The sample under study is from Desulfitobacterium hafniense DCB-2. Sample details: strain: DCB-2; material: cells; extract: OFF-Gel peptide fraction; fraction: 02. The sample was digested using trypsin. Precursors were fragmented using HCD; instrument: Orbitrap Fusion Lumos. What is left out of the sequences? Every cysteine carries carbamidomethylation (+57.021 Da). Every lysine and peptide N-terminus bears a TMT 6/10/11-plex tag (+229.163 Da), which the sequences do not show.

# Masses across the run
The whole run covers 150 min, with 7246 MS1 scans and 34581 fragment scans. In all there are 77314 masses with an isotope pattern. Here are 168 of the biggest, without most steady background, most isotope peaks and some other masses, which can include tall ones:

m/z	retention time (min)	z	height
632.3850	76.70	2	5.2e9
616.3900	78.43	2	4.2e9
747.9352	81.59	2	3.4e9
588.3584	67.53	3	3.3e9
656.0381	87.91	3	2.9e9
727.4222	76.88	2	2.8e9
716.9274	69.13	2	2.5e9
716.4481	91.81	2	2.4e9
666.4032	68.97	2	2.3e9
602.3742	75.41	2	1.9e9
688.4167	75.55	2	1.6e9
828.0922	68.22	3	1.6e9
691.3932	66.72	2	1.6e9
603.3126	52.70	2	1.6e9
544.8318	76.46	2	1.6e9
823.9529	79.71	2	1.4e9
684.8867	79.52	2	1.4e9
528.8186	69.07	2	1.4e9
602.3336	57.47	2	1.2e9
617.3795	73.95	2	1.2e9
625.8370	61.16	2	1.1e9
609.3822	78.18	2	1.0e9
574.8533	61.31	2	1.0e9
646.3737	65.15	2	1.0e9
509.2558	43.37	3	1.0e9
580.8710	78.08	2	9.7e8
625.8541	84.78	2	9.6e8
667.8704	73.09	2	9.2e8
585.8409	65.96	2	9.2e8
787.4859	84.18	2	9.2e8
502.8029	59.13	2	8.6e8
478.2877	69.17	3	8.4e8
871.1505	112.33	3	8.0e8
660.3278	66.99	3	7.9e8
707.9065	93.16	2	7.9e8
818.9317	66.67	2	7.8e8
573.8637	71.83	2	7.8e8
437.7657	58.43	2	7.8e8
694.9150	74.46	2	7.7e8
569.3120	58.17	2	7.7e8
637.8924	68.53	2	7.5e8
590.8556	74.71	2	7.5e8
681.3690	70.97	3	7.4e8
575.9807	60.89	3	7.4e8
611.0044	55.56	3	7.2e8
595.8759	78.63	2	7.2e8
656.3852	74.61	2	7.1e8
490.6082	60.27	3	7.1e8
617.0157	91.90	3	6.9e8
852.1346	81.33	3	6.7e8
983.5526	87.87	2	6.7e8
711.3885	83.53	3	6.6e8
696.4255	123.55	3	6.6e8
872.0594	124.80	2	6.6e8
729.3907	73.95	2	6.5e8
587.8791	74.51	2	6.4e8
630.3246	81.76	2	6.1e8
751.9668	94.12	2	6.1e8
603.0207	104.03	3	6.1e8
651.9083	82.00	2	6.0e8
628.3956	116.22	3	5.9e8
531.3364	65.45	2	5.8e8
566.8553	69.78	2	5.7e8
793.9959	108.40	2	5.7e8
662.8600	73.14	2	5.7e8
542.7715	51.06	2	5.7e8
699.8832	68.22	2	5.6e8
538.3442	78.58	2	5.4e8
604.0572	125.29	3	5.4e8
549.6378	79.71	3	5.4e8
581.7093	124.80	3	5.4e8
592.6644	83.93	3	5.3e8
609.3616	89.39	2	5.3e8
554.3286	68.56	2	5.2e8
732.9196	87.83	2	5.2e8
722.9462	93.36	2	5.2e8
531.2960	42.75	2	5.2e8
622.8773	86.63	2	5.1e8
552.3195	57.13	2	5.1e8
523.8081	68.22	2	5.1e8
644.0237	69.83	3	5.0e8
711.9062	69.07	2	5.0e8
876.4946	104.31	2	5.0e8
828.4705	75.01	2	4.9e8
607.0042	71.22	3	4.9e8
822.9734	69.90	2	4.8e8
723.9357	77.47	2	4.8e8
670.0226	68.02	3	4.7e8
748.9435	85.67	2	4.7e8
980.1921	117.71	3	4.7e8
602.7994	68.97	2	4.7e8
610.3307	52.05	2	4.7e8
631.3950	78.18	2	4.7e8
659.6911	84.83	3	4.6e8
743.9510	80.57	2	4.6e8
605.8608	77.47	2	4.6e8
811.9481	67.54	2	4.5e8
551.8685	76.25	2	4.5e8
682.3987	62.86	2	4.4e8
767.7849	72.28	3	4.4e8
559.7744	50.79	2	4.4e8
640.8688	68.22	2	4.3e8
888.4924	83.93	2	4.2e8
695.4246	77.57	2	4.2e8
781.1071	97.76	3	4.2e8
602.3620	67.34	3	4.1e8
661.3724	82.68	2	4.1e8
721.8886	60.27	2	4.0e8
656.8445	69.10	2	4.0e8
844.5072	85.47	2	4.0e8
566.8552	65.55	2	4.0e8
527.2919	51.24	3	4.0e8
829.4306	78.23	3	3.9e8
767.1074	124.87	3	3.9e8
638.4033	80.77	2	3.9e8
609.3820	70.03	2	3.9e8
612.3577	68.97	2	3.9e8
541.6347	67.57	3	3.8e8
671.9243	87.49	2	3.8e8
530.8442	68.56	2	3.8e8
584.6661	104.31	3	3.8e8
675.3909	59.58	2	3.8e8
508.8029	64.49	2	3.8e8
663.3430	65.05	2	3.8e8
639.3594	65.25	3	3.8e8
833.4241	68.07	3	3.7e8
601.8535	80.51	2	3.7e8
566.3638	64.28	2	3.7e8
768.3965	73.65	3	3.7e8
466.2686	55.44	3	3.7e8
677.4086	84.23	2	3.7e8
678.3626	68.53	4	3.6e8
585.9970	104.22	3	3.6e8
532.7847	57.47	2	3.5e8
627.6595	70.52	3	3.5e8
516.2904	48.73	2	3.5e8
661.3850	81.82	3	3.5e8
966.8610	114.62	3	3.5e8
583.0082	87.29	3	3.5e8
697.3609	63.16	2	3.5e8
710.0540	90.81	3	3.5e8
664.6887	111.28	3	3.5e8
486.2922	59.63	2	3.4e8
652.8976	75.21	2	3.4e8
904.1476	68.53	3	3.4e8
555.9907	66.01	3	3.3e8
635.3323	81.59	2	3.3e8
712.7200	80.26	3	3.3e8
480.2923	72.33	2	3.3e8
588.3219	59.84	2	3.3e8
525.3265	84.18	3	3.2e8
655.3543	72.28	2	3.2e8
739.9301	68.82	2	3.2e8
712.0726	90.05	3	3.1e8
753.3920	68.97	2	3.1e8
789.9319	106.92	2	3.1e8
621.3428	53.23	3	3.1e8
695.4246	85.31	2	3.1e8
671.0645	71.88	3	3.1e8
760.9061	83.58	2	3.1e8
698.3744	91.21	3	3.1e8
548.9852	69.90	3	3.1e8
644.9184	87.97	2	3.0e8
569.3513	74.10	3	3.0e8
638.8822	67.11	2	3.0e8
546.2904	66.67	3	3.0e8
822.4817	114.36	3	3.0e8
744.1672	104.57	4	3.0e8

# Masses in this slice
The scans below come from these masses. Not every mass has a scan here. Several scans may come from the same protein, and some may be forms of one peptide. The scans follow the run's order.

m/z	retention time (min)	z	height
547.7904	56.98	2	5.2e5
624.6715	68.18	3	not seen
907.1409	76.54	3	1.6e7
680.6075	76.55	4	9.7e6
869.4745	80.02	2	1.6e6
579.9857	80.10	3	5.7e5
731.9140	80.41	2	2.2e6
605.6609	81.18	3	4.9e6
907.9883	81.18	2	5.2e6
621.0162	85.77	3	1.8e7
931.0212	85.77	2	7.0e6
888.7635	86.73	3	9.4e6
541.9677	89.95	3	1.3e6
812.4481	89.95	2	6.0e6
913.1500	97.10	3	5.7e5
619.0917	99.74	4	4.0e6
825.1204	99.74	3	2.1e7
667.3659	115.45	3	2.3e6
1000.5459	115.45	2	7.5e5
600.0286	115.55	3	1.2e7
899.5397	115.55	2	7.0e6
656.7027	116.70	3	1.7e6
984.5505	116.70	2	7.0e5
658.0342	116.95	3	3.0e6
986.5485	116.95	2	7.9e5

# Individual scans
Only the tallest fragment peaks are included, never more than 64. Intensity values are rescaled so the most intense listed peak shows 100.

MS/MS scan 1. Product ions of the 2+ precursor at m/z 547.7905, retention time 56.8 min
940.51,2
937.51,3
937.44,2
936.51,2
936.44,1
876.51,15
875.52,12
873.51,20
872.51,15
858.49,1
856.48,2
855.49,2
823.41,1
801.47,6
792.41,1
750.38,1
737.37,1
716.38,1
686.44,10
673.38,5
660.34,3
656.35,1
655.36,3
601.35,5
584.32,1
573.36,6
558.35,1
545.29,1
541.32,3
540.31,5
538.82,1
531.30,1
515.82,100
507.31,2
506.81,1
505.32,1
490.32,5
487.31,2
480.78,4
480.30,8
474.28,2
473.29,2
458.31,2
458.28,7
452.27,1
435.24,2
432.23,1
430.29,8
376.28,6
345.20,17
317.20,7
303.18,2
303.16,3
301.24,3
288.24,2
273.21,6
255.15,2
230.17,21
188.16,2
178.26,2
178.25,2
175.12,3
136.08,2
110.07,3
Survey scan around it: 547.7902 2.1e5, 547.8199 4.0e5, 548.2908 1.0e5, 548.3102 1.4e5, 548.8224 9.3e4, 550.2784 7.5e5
Putative peptide: DSVEYPR
Confidence: very likely
Alternatives: none in contention
Identified fragments: 136.08 imm Y, 175.12 y1, 230.17 whole tag, 255.15 y2-NH3, 317.20 a1, 345.20 b1, 432.23 b2, 435.24 y3, 531.30 b3, 660.34 b4, 750.38 y6, 823.41 b5

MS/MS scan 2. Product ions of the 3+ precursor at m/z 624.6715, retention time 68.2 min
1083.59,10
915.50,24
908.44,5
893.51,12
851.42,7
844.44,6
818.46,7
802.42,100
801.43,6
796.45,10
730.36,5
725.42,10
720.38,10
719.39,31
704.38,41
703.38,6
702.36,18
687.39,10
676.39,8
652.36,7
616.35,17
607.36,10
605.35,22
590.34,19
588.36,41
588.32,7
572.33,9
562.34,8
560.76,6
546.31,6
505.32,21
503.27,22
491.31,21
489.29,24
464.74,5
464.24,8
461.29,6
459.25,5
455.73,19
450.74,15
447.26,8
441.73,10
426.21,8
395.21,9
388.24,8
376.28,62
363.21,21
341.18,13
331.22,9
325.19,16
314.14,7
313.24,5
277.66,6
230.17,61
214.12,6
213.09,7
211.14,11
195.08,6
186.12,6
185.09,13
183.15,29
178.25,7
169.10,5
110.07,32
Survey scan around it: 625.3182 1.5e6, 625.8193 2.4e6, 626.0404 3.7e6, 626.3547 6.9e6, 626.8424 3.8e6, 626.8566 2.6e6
Putative peptide: SGELADLPAHM[+15.9949]EK
Confidence: near certain
Alternatives: none in contention
Identified fragments: 110.07 imm H, 230.17 whole tag, 363.21 y4-CH4SO^2+, 376.28 y1, 395.21 y4^2+, 503.27 b3, 505.32 y2, 588.36 a4, 616.35 b4, 652.36 y3, 687.39 b5, 725.42 y4-CH4SO, 796.45 y5-CH4SO, 802.42 b6, 893.51 y6-CH4SO, 915.50 b7, 1083.59 b9

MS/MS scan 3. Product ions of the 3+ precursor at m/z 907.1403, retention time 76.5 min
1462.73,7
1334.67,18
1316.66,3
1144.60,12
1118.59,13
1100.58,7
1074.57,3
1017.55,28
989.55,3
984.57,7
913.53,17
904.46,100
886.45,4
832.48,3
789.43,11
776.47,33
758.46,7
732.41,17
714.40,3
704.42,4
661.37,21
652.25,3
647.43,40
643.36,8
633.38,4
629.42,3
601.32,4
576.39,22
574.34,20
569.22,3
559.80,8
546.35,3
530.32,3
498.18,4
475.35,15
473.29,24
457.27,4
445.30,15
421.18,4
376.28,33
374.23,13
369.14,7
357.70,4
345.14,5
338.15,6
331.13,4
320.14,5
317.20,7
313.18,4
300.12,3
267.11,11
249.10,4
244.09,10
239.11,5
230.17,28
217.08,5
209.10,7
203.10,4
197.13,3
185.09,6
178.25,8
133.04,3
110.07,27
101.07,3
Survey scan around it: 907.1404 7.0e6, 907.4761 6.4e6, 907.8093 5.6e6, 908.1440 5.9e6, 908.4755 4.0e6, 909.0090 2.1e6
Putative peptide: SGVTSAGDLTTDQICAHEATVK
Confidence: near certain
Alternatives: none in contention
Identified fragments: 101.07 imm Q, 110.07 imm H, 133.04 imm C(cam), 185.09 int TT-H2O, 203.10 int TT, 209.10 int AH, 217.08 int TD, 230.17 whole tag, 239.11 int HE-CO, 244.09 int DQ, 249.10 int HE-H2O, 267.11 int HE, 317.20 b1, 320.14 int AHE-H2O, 331.13 int SAGD, 338.15 int AHE, 345.14 int TDQ, 369.14 int CAH, 374.23 b2, 376.28 y1, 445.30 a3, 457.27 y6^2+, 473.29 b3, 475.35 y2, 498.18 int CAHE, 546.35 a4, 574.34 b4, 576.39 y3, 629.42 y4-H2O, 633.38 a5, 643.36 b5-H2O, 647.43 y4, 661.37 b5, 704.42 a6, 714.40 b6-H2O, 732.41 b6, 758.46 y5-H2O, 776.47 y5, 789.43 b7, 886.45 b8-H2O, 904.46 b8, 913.53 y6, 984.57 y7, 989.55 a9, 1017.55 b9, 1100.58 b10-H2O, 1118.59 b10, 1144.60 y8, 1316.66 b12-H2O, 1334.67 b12, 1462.73 b13

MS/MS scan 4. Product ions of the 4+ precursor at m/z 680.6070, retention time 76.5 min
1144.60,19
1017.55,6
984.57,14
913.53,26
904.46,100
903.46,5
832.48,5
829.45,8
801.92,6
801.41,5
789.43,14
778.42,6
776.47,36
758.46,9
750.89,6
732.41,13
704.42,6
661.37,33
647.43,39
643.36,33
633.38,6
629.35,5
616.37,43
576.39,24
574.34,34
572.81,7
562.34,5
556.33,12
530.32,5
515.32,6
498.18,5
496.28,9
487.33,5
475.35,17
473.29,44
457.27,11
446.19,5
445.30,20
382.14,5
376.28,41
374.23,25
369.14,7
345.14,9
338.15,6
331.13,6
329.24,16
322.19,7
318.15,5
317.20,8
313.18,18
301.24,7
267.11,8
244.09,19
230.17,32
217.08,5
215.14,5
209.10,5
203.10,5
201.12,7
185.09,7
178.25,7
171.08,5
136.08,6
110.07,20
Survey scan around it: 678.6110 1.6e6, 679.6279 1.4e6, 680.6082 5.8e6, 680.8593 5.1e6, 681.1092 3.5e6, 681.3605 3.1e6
The same neutral mass as scan 3, in a different charge state and at about the same time. The peaks in common include scan 3's y2, y3, y4, y5, y6, y6^2+, y7 and y8.
Putative peptide: SGVTSAGDLTTDQICAHEATVK
Confidence: near certain
Alternatives: none in contention
Identified fragments: 110.07 imm H, 185.09 int TT-H2O, 201.12 int VT, 203.10 int TT, 209.10 int AH, 215.14 int LT, 217.08 int TD, 230.17 whole tag, 244.09 int DQ, 267.11 int HE, 317.20 b1, 331.13 int SAGD, 338.15 int AHE, 345.14 int TDQ, 369.14 int CAH, 374.23 b2, 376.28 y1, 445.30 a3, 446.19 int TTDQ, 457.27 y6^2+, 473.29 b3, 475.35 y2, 498.18 int CAHE, 556.33 b4-H2O, 572.81 y8^2+, 574.34 b4, 576.39 y3, 629.35 y9^2+, 633.38 a5, 643.36 b5-H2O, 647.43 y4, 661.37 b5, 704.42 a6, 732.41 b6, 750.89 y11^2+, 758.46 y5-H2O, 776.47 y5, 789.43 b7, 801.41 y12^2+, 801.92 y12^2+ isotope, 904.46 b8, 913.53 y6, 984.57 y7, 1017.55 b9, 1144.60 y8

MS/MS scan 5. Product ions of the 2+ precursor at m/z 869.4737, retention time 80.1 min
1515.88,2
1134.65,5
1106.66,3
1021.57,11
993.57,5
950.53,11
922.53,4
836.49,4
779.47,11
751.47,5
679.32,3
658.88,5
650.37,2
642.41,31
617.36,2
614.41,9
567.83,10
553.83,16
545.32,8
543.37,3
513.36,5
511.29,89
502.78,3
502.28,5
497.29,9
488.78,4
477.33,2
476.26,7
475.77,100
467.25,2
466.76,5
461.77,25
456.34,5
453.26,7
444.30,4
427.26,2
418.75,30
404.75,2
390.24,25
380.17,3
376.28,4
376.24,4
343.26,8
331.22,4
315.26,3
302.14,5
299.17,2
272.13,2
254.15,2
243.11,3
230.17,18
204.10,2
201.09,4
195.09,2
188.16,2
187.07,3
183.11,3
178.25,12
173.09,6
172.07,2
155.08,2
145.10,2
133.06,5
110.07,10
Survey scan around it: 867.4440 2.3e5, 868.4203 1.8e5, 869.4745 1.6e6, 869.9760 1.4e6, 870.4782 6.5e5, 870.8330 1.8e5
Putative peptide: LIGEHGNAIVTAEAN
Confidence: near certain
Alternatives: none in contention
Identified fragments: 110.07 imm H, 133.06 y1, 145.10 int TA-CO, 155.08 int TA-H2O, 172.07 int GN, 173.09 int TA, 187.07 y2-NH3, 195.09 int HG, 201.09 int AE, 204.10 y2, 230.17 whole tag, 243.11 int GNA, 272.13 int AEA, 299.17 int NAI, 302.14 int TAE, 315.26 a1, 343.26 b1, 380.17 int HGNA, 456.34 b2, 466.76 b7-H2O^2+, 467.25 b7-NH3^2+, 475.77 b7^2+, 502.28 b8-H2O^2+, 502.78 b8-NH3^2+, 511.29 b8^2+, 513.36 b3, 567.83 b9^2+, 614.41 a4, 617.36 b10^2+, 642.41 b4, 658.88 b11-H2O^2+, 751.47 a5, 779.47 b5, 836.49 b6, 922.53 a7, 950.53 b7, 993.57 a8, 1021.57 b8, 1106.66 a9, 1134.65 b9

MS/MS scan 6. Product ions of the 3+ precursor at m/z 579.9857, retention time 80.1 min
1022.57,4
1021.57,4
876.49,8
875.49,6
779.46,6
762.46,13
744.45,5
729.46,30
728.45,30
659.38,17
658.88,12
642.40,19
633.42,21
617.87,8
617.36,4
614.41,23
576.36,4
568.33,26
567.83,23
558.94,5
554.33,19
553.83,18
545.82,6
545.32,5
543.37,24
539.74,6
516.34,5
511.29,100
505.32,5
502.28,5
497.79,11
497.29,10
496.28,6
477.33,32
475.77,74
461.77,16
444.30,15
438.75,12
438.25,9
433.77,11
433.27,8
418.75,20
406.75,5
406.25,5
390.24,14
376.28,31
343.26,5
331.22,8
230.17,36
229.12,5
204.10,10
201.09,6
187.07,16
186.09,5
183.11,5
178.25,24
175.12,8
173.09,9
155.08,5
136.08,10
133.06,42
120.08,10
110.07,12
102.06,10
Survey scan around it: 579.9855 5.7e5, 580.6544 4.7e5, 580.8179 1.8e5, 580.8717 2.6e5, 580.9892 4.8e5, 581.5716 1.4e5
Same neutral mass as scan 5, in a different charge state and at about the same time. The peaks in common include scan 5's b5, b7^2+, b8, b8^2+, b9^2+, b10^2+, y1 and y2.
Putative peptide: LIGEHGNAIVTAEAN
Confidence: near certain
Alternatives: none in contention
Identified fragments: 102.06 imm E, 110.07 imm H, 133.06 y1, 186.09 y2-H2O, 187.07 y2-NH3, 204.10 y2, 230.17 whole tag, 343.26 b1, 390.24 b5^2+, 418.75 b6^2+, 475.77 b7^2+, 502.28 b8-H2O^2+, 511.29 b8^2+, 567.83 b9^2+, 568.33 b9^2+ isotope, 614.41 a4, 617.36 b10^2+, 642.40 b4, 658.88 b11-H2O^2+, 659.38 b11-H2O^2+ isotope, 779.46 b5, 1021.57 b8, 1022.57 b8 isotope

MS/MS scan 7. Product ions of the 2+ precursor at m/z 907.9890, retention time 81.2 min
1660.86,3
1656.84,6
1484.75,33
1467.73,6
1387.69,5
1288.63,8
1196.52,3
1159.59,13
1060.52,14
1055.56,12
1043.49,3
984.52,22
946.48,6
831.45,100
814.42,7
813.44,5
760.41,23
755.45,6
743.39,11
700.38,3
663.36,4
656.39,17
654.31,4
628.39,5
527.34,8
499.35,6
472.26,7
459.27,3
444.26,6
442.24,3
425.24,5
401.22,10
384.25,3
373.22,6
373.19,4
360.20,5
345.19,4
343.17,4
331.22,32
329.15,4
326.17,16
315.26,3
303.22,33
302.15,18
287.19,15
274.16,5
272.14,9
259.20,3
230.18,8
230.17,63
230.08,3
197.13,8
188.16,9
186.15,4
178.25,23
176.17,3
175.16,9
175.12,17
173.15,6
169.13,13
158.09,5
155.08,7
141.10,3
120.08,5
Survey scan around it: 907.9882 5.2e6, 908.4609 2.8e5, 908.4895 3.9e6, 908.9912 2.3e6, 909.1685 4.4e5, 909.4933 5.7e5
Putative peptide: TPVEVNDAPGFVANR
Confidence: near certain
Alternatives: none in contention
Identified fragments: 120.08 imm F, 155.08 int PG, 158.09 y1-NH3, 169.13 int PV-CO, 175.12 y1, 197.13 int PV, 230.08 int ND, 230.17 whole tag, 272.14 y2-NH3, 302.15 int PGF, 303.22 a1, 326.17 int PVE, 329.15 int VND, 331.22 b1, 343.17 y3-NH3, 360.20 y3, 373.19 int APGF, 401.22 int PGFV, 425.24 int PVEV, 442.24 y4-NH3, 459.27 y4, 472.26 int PGFVA, 499.35 a3, 527.34 b3, 628.39 a4, 654.31 int PVEVND, 656.39 b4, 663.36 y6, 743.39 y7-NH3, 755.45 b5, 760.41 y7, 814.42 y8-NH3, 831.45 y8, 946.48 y9, 984.52 b7, 1043.49 y10-NH3, 1055.56 b8, 1060.52 y10, 1159.59 y11, 1288.63 y12, 1387.69 y13, 1467.73 y14-NH3, 1484.75 y14

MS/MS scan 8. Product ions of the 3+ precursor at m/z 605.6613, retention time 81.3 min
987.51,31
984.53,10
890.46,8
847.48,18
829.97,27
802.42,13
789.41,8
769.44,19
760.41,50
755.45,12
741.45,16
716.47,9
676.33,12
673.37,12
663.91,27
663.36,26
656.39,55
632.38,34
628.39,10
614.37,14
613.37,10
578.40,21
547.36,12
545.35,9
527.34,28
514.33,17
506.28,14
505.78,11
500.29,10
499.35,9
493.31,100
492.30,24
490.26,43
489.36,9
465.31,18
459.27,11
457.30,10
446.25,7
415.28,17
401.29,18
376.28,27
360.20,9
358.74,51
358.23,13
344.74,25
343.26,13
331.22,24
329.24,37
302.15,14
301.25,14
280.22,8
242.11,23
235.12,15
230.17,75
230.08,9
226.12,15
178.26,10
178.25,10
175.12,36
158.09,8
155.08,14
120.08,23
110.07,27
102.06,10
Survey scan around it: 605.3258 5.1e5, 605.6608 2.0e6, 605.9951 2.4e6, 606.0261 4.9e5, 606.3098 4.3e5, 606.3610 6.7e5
Same neutral mass as scan 7, at another charge and at about the same time. The peaks in common include scan 7's b4, b5, b7, y1, y3, y4, y6 and y7.
Putative peptide: TPVEVNDAPGFVANR
Confidence: near certain
Alternatives: none in contention
Identified fragments: 102.06 imm E, 120.08 imm F, 158.09 y1-NH3, 175.12 y1, 226.12 int APG, 230.17 whole tag, 302.15 int PGF, 331.22 b1, 360.20 y3, 459.27 y4, 499.35 a3, 527.34 b3, 628.39 a4, 656.39 b4, 663.36 y6, 755.45 b5, 760.41 y7, 984.53 b7

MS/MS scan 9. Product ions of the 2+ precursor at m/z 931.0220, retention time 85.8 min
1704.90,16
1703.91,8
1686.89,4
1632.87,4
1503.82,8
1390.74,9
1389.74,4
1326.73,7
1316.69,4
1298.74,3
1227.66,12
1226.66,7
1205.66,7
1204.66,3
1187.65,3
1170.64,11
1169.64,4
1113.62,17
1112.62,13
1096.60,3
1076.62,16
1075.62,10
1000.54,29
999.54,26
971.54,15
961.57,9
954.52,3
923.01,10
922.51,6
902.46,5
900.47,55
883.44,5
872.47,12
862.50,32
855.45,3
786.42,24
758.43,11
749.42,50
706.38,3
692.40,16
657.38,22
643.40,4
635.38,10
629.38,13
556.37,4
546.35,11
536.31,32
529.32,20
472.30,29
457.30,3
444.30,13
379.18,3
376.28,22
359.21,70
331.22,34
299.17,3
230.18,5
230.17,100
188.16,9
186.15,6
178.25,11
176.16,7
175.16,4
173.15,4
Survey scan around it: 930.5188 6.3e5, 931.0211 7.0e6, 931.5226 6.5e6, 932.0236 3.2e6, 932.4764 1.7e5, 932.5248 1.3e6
Putative peptide: ELGQENVLGGVCK
Confidence: near certain
Alternatives: none in contention
Identified fragments: 230.17 whole tag, 299.17 int LGQ, 331.22 a1, 359.21 b1, 376.28 y1, 444.30 a2, 472.30 b2, 529.32 b3, 536.31 y2, 629.38 a4, 635.38 y3, 657.38 b4, 692.40 y4, 749.42 y5, 758.43 a5, 786.42 b5, 862.50 y6, 872.47 a6, 883.44 b6-NH3, 900.47 b6, 922.51 precursor-NH3^2+, 923.01 precursor-NH3^2+ isotope, 961.57 y7, 971.54 a7, 999.54 b7, 1000.54 b7 isotope, 1075.62 y8, 1112.62 b8, 1113.62 b8 isotope, 1169.64 b9, 1204.66 y9, 1226.66 b10, 1389.74 y11

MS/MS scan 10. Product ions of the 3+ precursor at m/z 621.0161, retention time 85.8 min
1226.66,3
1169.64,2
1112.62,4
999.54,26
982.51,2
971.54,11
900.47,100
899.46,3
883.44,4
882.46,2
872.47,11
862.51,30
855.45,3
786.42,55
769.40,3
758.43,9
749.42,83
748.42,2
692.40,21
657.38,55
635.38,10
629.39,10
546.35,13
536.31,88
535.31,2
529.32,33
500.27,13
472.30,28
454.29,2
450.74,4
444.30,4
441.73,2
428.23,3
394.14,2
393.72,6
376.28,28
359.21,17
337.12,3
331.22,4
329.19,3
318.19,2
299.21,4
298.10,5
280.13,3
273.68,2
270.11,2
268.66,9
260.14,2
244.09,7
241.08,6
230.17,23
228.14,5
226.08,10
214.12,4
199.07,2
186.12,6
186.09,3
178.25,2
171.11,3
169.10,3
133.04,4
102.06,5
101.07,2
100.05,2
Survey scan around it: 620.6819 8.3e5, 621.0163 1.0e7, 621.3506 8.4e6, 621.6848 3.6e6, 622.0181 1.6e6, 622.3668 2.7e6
The same neutral mass as scan 9, at another charge and at about the same time. Recurring here: that scan's b9, b10, y1, y2, y3, y4, y5 and y6.
Putative peptide: ELGQENVLGGVCK
Confidence: near certain
Alternatives: none in contention
Identified fragments: 101.07 imm Q, 102.06 imm E, 133.04 imm C(cam), 171.11 int LG, 186.09 int GQ, 186.12 int NV-CO, 214.12 int NV, 226.08 int EN-H2O, 228.14 int LGG, 230.17 whole tag, 244.09 int EN, 260.14 y2-NH3^2+, 268.66 y2^2+, 318.19 y3^2+, 331.22 a1, 359.21 b1, 376.28 y1, 444.30 a2, 454.29 b2-H2O, 472.30 b2, 529.32 b3, 536.31 y2, 629.39 a4, 635.38 y3, 657.38 b4, 692.40 y4, 749.42 y5, 758.43 a5, 769.40 b5-NH3, 786.42 b5, 862.51 y6, 872.47 a6, 882.46 b6-H2O, 883.44 b6-NH3, 900.47 b6, 971.54 a7, 982.51 b7-NH3, 999.54 b7, 1112.62 b8, 1169.64 b9, 1226.66 b10

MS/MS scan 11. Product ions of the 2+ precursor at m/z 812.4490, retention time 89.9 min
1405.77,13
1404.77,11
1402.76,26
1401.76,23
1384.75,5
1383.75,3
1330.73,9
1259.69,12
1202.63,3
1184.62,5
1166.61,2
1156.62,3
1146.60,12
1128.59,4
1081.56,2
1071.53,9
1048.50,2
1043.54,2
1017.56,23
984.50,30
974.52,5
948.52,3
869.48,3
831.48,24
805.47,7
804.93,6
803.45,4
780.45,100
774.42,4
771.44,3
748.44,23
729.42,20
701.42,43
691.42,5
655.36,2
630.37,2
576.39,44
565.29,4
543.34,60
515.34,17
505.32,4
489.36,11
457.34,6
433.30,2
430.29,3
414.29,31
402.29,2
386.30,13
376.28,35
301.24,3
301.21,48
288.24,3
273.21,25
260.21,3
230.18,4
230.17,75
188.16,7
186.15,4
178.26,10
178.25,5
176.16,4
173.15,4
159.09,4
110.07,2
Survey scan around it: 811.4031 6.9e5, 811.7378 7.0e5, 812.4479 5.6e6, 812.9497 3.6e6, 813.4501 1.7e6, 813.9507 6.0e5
Putative peptide: ALEWM[+15.9949]GDSLK
Confidence: near certain
Alternatives: none in contention
Identified fragments: 159.09 imm W, 230.17 whole tag, 273.21 a1, 301.21 b1, 376.28 y1, 386.30 a2, 414.29 b2, 489.36 y2, 515.34 a3, 543.34 b3, 576.39 y3, 691.42 y4, 701.42 a4, 729.42 b4, 748.44 y5, 780.45 precursor-CH4SO^2+, 803.45 precursor-H2O^2+, 831.48 y6-CH4SO, 869.48 b6-CH4SO, 984.50 b7-CH4SO, 1017.56 y7-CH4SO, 1048.50 b7, 1071.53 b8-CH4SO, 1081.56 y7, 1146.60 y8-CH4SO, 1184.62 b9-CH4SO, 1259.69 y9-CH4SO

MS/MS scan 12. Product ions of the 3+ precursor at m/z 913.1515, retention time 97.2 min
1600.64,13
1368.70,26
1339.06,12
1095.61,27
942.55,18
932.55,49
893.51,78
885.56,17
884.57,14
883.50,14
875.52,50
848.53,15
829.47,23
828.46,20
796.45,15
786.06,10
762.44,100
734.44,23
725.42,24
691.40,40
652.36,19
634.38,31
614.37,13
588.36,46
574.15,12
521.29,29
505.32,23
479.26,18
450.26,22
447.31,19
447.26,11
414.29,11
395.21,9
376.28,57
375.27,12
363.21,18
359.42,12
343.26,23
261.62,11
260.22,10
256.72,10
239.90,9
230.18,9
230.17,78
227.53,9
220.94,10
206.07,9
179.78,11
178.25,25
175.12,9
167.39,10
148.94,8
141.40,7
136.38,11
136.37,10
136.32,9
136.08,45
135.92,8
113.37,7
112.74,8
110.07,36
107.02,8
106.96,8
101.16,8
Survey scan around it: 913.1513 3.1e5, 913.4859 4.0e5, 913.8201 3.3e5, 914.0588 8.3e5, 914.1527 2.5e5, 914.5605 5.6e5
Relative to scan 2, this peptide measures about 865.44 Da heavier. The peaks in common include that scan's y1, y2, y3 and y4^2+. Moved by the same mass: that scan's b3 to 1368.70 (b12 here).
Putative peptide: GYALGAIGYSGELADLPAHM[+15.9949]EK
Confidence: near certain
Alternatives: none in contention
Identified fragments: 110.07 imm H, 136.08 imm Y, 230.17 whole tag, 363.21 y4-CH4SO^2+, 376.28 y1, 395.21 y4^2+, 447.26 y6-CH4SO^2+, 450.26 b2, 479.26 y6^2+, 505.32 y2, 521.29 b3, 588.36 y3-CH4SO, 634.38 b4, 652.36 y3, 691.40 b5, 725.42 y4-CH4SO, 734.44 a6, 762.44 b6, 796.45 y5-CH4SO, 875.52 b7, 893.51 y6-CH4SO, 932.55 b8, 1095.61 b9, 1368.70 b12

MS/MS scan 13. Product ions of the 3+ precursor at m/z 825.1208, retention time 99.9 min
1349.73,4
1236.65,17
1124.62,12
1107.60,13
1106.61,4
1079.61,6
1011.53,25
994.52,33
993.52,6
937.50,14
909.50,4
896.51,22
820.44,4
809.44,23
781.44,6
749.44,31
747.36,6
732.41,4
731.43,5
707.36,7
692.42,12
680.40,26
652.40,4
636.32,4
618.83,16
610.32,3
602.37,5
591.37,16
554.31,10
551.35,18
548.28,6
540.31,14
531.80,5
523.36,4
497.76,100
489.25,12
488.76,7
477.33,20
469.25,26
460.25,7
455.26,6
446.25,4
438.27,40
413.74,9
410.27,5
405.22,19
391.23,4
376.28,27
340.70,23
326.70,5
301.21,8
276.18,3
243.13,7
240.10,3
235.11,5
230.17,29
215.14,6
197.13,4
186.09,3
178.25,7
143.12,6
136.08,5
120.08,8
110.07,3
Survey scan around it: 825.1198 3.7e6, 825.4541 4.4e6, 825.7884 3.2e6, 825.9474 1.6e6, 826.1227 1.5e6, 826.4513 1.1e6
Putative peptide: AHLEEQGIEILDFGTNTK
Confidence: near certain
Alternatives: none in contention
Identified fragments: 110.07 imm H, 120.08 imm F, 186.09 int QG, 215.14 int LE-CO, 230.17 whole tag, 243.13 int LE, 276.18 b3^2+, 301.21 b1, 340.70 b4^2+, 376.28 y1, 405.22 b5^2+, 410.27 a2, 438.27 b2, 460.25 b6-H2O^2+, 469.25 b6^2+, 477.33 y2, 488.76 b7-H2O^2+, 489.25 b7-NH3^2+, 497.76 b7^2+, 523.36 a3, 551.35 b3, 554.31 b8^2+, 591.37 y3, 610.32 b9-NH3^2+, 618.83 b9^2+, 652.40 a4, 680.40 b4, 692.42 y4, 731.43 y5-H2O, 732.41 y5-NH3, 749.44 y5, 781.44 a5, 809.44 b5, 896.51 y6, 909.50 a6, 937.50 b6, 993.52 y7-H2O, 994.52 b7, 1011.53 y7, 1079.61 a8, 1106.61 y8-H2O, 1107.60 b8, 1124.62 y8, 1236.65 b9, 1349.73 b10

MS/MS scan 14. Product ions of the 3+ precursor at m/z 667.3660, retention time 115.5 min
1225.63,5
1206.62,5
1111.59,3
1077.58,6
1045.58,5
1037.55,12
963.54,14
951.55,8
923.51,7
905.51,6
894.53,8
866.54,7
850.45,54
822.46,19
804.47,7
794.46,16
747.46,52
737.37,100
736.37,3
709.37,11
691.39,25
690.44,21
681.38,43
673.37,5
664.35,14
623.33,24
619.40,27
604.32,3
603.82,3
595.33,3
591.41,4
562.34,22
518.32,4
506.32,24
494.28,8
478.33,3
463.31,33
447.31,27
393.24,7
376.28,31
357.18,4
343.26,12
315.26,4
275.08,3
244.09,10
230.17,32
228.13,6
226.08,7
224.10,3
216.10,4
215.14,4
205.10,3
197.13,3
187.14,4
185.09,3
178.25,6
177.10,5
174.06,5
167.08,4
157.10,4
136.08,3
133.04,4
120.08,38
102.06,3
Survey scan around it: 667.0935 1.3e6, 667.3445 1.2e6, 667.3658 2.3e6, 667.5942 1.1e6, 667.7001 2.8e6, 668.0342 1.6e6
Putative peptide: YTENILNEIW[+31.9898]SK
Confidence: very likely
Alternatives: none in contention
Identified fragments: 102.06 imm E, 136.08 imm Y, 216.10 int EN-CO, 226.08 int EN-H2O, 228.13 int NI, 230.17 whole tag, 244.09 int EN, 357.18 int ENI, 376.28 y1, 393.24 b1, 463.31 y2, 494.28 b2, 595.33 a3, 623.33 b3, 664.35 y3-NH3, 681.38 y3, 709.37 a4, 737.37 b4, 794.46 y4, 822.46 a5, 850.45 b5, 923.51 y5, 963.54 b6, 1037.55 y6, 1077.58 b7, 1206.62 b8

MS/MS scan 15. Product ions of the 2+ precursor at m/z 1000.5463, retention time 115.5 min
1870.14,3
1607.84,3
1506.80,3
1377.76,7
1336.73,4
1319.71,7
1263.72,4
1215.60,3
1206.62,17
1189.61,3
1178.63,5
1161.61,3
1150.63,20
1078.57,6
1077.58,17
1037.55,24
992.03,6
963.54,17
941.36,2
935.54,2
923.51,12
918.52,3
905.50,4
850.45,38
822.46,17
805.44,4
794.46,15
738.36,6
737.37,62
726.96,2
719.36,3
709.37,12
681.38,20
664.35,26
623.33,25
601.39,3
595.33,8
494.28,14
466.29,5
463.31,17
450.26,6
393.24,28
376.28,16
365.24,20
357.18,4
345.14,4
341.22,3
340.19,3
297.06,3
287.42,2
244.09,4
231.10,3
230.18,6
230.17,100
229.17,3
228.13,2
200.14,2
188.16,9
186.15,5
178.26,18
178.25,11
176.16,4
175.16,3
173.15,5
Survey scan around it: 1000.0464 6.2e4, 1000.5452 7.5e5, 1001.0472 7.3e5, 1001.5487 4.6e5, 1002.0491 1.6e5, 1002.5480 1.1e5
The same neutral mass as scan 14, in a different charge state and at about the same time. Shared peaks include that scan's b7, b8, y1, y2, y3, y4, y5 and y6.
Putative peptide: YTENILNEIW[+31.9898]SK
Confidence: very likely
Alternatives: none in contention
Identified fragments: 200.14 int NI-CO, 228.13 int NI, 230.17 whole tag, 231.10 int TE, 244.09 int EN, 341.22 int NIL, 345.14 int TEN, 357.18 int ENI, 365.24 a1, 376.28 y1, 393.24 b1, 463.31 y2, 466.29 a2, 494.28 b2, 595.33 a3, 623.33 b3, 664.35 y3-NH3, 681.38 y3, 709.37 a4, 719.36 b4-H2O, 737.37 b4, 794.46 y4, 822.46 a5, 850.45 b5, 905.50 y5-H2O, 923.51 y5, 935.54 a6, 963.54 b6, 992.03 precursor-NH3^2+, 1037.55 y6, 1077.58 b7, 1150.63 y7, 1178.63 a8, 1189.61 b8-NH3, 1206.62 b8, 1263.72 y8, 1319.71 b9, 1377.76 y9, 1506.80 y10, 1607.84 y11

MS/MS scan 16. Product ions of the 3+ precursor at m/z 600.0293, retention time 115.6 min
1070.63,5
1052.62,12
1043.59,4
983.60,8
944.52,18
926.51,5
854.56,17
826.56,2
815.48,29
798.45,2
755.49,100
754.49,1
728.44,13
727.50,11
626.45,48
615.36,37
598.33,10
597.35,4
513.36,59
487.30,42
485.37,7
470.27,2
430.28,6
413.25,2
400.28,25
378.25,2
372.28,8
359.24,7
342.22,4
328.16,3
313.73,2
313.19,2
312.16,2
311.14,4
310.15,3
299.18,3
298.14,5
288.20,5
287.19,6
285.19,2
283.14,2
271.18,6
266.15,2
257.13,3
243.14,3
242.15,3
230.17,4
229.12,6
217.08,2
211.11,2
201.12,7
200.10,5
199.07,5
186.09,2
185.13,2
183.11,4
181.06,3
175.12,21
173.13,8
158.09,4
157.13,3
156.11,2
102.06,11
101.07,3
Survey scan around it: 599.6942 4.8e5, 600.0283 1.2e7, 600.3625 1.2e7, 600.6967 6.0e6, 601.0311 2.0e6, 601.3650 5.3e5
Putative peptide: GLLLEVESLQGAAIR
Confidence: near certain
Alternatives: none in contention
Identified fragments: 101.07 imm Q, 102.06 imm E, 157.13 int AI-CO, 158.09 y1-NH3, 173.13 int SL-CO, 175.12 y1, 183.11 int SL-H2O, 185.13 int AI, 186.09 int QG, 199.07 int ES-H2O, 200.10 int GAA, 201.12 int SL, 211.11 int EV-H2O, 217.08 int ES, 229.12 int EV, 230.17 whole tag, 242.15 int LQ, 243.14 int LE, 257.13 int QGA, 271.18 y2-NH3, 287.19 b1, 288.20 y2, 313.19 int GAAI, 328.16 int QGAA, 342.22 y3-NH3, 359.24 y3, 372.28 a2, 400.28 b2, 413.25 y4-NH3, 430.28 y4, 470.27 y5-NH3, 485.37 a3, 487.30 y5, 513.36 b3, 598.33 y6-NH3, 615.36 y6, 626.45 b4, 727.50 a5, 728.44 y7, 755.49 b5, 798.45 y8-NH3, 815.48 y8, 826.56 a6, 854.56 b6, 926.51 y9-H2O, 944.52 y9, 983.60 b7, 1043.59 y10, 1052.62 b8-H2O, 1070.63 b8

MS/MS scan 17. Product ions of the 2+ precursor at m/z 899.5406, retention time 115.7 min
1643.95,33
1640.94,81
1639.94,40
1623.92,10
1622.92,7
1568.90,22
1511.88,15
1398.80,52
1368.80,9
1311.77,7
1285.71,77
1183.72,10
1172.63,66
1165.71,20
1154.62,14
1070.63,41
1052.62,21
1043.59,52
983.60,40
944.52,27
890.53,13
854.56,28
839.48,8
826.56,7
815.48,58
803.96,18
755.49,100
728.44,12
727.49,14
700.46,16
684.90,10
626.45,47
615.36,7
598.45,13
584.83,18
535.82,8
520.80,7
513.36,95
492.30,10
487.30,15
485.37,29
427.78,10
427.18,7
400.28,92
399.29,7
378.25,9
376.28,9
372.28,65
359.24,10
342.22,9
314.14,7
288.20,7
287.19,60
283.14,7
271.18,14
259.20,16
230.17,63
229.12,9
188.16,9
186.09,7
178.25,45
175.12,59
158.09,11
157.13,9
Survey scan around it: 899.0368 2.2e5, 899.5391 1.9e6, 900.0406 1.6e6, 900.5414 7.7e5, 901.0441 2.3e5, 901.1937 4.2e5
Same neutral mass as scan 16, at another charge and at about the same time. Shared peaks include that scan's y2, y3, y5, y6, y7, y8, y9 and y10.
Putative peptide: GLLLEVESLQGAAIR
Confidence: near certain
Alternatives: none in contention
Identified fragments: 158.09 y1-NH3, 175.12 y1, 186.09 int QG, 229.12 int EV, 230.17 whole tag, 259.20 a1, 271.18 y2-NH3, 287.19 b1, 288.20 y2, 342.22 y3-NH3, 359.24 y3, 372.28 a2, 400.28 b2, 485.37 a3, 487.30 y5, 513.36 b3, 598.45 a4, 615.36 y6, 626.45 b4, 727.49 a5, 728.44 y7, 755.49 b5, 815.48 y8, 826.56 a6, 854.56 b6, 890.53 precursor-H2O^2+, 944.52 y9, 983.60 b7, 1043.59 y10, 1052.62 b8-H2O, 1070.63 b8, 1154.62 y11-H2O, 1165.71 b9-H2O, 1172.63 y11, 1183.72 b9, 1285.71 y12, 1311.77 b10, 1368.80 b11, 1398.80 y13, 1511.88 y14

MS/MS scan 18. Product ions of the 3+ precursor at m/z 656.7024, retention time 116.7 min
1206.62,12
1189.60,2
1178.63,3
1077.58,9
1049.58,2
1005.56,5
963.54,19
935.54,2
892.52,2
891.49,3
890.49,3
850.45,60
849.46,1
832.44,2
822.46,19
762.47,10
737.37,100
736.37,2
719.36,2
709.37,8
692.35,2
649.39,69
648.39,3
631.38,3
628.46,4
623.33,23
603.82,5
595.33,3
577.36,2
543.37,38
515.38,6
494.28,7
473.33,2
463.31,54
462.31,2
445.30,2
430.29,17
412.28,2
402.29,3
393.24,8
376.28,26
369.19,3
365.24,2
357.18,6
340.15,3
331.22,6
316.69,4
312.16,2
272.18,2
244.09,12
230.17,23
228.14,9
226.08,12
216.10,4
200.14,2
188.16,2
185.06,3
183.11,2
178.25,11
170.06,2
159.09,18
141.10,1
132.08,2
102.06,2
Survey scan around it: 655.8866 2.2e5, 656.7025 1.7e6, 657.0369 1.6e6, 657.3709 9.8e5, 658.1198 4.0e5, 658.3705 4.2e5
Compared with scan 14, the neutral mass is about 31.99 Da lighter. The peaks in common include that scan's b3, b4, b5, b6, b7, b8, y1 and y2. Moved by the same mass: scan 14's y3 to 649.39, y4 to 762.47, y6 to 1005.56.
Putative peptide: YTENILNEIWSK
Confidence: near certain
Alternatives: none in contention
Identified fragments: 102.06 imm E, 159.09 imm W, 200.14 int NI-CO, 216.10 int EN-CO, 226.08 int EN-H2O, 228.14 int NI, 230.17 whole tag, 244.09 int EN, 316.69 y3-NH3^2+, 357.18 int ENI, 365.24 a1, 376.28 y1, 393.24 b1, 445.30 y2-H2O, 463.31 y2, 494.28 b2, 595.33 a3, 623.33 b3, 631.38 y3-H2O, 649.39 y3, 709.37 a4, 719.36 b4-H2O, 737.37 b4, 762.47 y4, 822.46 a5, 832.44 b5-H2O, 850.45 b5, 935.54 a6, 963.54 b6, 1005.56 y6, 1049.58 a7, 1077.58 b7, 1178.63 a8, 1189.60 b8-NH3, 1206.62 b8

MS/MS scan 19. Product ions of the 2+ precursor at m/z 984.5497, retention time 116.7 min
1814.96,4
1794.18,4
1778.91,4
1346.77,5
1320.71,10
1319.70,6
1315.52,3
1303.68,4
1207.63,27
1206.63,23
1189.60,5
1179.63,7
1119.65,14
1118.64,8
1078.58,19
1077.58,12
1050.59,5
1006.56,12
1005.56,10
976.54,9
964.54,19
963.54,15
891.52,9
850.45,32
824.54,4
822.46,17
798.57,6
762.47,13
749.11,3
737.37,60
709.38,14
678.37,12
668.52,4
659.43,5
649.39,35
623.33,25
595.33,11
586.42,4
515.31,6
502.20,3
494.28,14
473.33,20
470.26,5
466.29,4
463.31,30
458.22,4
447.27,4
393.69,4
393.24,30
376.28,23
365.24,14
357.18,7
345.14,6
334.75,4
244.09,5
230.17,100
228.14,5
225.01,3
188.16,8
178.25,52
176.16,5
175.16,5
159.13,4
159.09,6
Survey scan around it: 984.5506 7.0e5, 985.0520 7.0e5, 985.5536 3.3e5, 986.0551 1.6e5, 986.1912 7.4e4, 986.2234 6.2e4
Same neutral mass as scan 18, in a different charge state and at about the same time. Recurring here: that scan's b6, b7, b8, y1, y2, y3, y4 and y6.
Putative peptide: YTENILNEIWSK
Confidence: near certain
Alternatives: none in contention
Identified fragments: 159.09 imm W, 228.14 int NI, 230.17 whole tag, 244.09 int EN, 345.14 int TEN, 357.18 int ENI, 365.24 a1, 376.28 y1, 393.24 b1, 458.22 int TENI, 463.31 y2, 466.29 a2, 470.26 int ENIL, 494.28 b2, 595.33 a3, 623.33 b3, 649.39 y3, 709.38 a4, 737.37 b4, 762.47 y4, 822.46 a5, 850.45 b5, 891.52 y5, 963.54 b6, 1005.56 y6, 1006.56 y6 isotope, 1077.58 b7, 1118.64 y7, 1189.60 b8-NH3, 1206.63 b8, 1207.63 b8 isotope

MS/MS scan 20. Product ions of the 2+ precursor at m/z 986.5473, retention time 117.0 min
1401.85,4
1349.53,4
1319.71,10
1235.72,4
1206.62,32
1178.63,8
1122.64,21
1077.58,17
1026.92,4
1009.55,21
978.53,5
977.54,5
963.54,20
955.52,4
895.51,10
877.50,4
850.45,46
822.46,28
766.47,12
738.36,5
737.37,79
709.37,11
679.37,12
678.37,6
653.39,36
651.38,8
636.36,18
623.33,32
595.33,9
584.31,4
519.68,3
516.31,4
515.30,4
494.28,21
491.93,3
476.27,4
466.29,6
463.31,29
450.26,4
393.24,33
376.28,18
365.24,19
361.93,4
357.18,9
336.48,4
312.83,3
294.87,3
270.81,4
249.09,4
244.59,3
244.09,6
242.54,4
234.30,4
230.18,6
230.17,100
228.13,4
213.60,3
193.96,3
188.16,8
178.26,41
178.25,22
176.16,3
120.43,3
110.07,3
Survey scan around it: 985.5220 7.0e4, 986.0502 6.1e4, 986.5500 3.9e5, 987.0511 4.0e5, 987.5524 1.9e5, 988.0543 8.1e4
Relative to scan 18, the neutral mass is about 3.99 Da heavier. The peaks in common include that scan's b3, b4, b5, b6, b7, b8, y1 and y2. Shifted by that mass: scan 18's y3 to 653.39, y4 to 766.47, y6 to 1009.55.
Putative peptide: YTENILNEIW[+3.9949]SK
Confidence: very likely
Alternatives: none in contention
Identified fragments: 228.13 int NI, 230.17 whole tag, 244.09 int EN, 357.18 int ENI, 365.24 a1, 376.28 y1, 393.24 b1, 463.31 y2, 466.29 a2, 476.27 b2-H2O, 494.28 b2, 595.33 a3, 623.33 b3, 636.36 y3-NH3, 653.39 y3, 709.37 a4, 737.37 b4, 766.47 y4, 822.46 a5, 850.45 b5, 877.50 y5-H2O, 895.51 y5, 963.54 b6, 977.54 precursor-H2O^2+, 1009.55 y6, 1077.58 b7, 1122.64 y7, 1178.63 a8, 1206.62 b8, 1235.72 y8, 1319.71 b9

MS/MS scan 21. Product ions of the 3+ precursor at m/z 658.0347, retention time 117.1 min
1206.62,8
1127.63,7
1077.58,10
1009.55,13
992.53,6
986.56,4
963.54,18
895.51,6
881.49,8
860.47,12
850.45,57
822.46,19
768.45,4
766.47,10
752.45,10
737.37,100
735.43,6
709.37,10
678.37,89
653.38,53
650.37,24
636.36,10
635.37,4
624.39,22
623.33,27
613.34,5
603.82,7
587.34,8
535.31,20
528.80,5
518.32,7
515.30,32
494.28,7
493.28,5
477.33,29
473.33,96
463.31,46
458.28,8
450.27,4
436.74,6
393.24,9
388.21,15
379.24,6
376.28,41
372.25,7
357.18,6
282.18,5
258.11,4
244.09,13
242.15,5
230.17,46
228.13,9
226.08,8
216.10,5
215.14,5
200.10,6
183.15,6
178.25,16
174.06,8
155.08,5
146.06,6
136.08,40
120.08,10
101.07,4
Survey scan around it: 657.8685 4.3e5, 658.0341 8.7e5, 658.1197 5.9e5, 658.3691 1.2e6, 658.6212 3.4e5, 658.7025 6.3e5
The same neutral mass as scan 20, in a different charge state and at about the same time. The peaks in common include that scan's b7, b8, y1, y2, y3, y4, y5 and y6.
Putative peptide: YTENILNEIW[+3.9949]SK
Confidence: very likely
Alternatives: none in contention
Identified fragments: 136.08 imm Y, 216.10 int EN-CO, 226.08 int EN-H2O, 228.13 int NI, 230.17 whole tag, 244.09 int EN, 357.18 int ENI, 376.28 y1, 393.24 b1, 463.31 y2, 494.28 b2, 623.33 b3, 635.37 y3-H2O, 636.36 y3-NH3, 653.38 y3, 709.37 a4, 737.37 b4, 766.47 y4, 822.46 a5, 850.45 b5, 895.51 y5, 963.54 b6, 992.53 y6-NH3, 1009.55 y6, 1077.58 b7, 1206.62 b8

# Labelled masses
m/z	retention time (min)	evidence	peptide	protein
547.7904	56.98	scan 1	DSVEYPR	Sugar-phosphate isomerase, RpiB/LacA/LacB family (B8FZ71)
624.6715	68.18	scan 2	SGELADLPAHM[+15.9949]EK	mtnA
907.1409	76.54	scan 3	SGVTSAGDLTTDQICAHEATVK	2-dehydropantoate 2-reductase (B8G0U3)
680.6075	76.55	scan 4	SGVTSAGDLTTDQICAHEATVK	2-dehydropantoate 2-reductase (B8G0U3)
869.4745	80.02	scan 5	LIGEHGNAIVTAEAN	mtnA
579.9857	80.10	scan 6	LIGEHGNAIVTAEAN	mtnA
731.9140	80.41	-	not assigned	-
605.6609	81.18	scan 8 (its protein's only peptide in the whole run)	TPVEVNDAPGFVANR	3-hydroxybutyryl-CoA dehydrogenase (B8FXG8) (rests on one peptide)
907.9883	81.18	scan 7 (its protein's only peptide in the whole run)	TPVEVNDAPGFVANR	3-hydroxybutyryl-CoA dehydrogenase (B8FXG8) (rests on one peptide)
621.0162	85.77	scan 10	ELGQENVLGGVCK	2-dehydropantoate 2-reductase (B8G0U3)
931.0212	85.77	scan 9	ELGQENVLGGVCK	2-dehydropantoate 2-reductase (B8G0U3)
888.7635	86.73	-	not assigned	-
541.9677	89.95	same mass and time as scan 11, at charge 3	ALEWM[+15.9949]GDSLK	mtnA
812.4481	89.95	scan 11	ALEWM[+15.9949]GDSLK	mtnA
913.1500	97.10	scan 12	GYALGAIGYSGELADLPAHM[+15.9949]EK	mtnA
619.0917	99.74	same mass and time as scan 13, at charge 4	AHLEEQGIEILDFGTNTK	Sugar-phosphate isomerase, RpiB/LacA/LacB family (B8FZ71)
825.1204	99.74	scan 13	AHLEEQGIEILDFGTNTK	Sugar-phosphate isomerase, RpiB/LacA/LacB family (B8FZ71)
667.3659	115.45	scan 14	YTENILNEIW[+31.9898]SK	2-dehydropantoate 2-reductase (B8G0U3)
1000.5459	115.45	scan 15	YTENILNEIW[+31.9898]SK	2-dehydropantoate 2-reductase (B8G0U3)
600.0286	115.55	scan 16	GLLLEVESLQGAAIR	2-dehydropantoate 2-reductase (B8G0U3)
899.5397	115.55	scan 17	GLLLEVESLQGAAIR	2-dehydropantoate 2-reductase (B8G0U3)
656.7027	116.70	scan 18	YTENILNEIWSK	2-dehydropantoate 2-reductase (B8G0U3)
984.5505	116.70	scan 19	YTENILNEIWSK	2-dehydropantoate 2-reductase (B8G0U3)
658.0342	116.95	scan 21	YTENILNEIW[+3.9949]SK	2-dehydropantoate 2-reductase (B8G0U3)
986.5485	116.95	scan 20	YTENILNEIW[+3.9949]SK	2-dehydropantoate 2-reductase (B8G0U3)

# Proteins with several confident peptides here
- Scans 1 and 13: 2 peptides of Sugar-phosphate isomerase, RpiB/LacA/LacB family (Dhaf_4828, B8FZ71). These scans cover residues 20-44 of its 149 residues.
- Scans 2, 5, 6, 11 and 12: 4 peptides of Methylthioribose-1-phosphate isomerase (mtnA, B8FRM1). These scans cover residues 3-12, 56-77 and 136-150 of its 345 residues.
- Scans 3, 4, 9, 10, 14, 15, 16, 17, 18, 19, 20 and 21: 4 peptides of 2-dehydropantoate 2-reductase (Dhaf_0294, B8G0U3). These scans cover residues 114-126, 175-186, 194-215 and 265-279 of its 307 residues.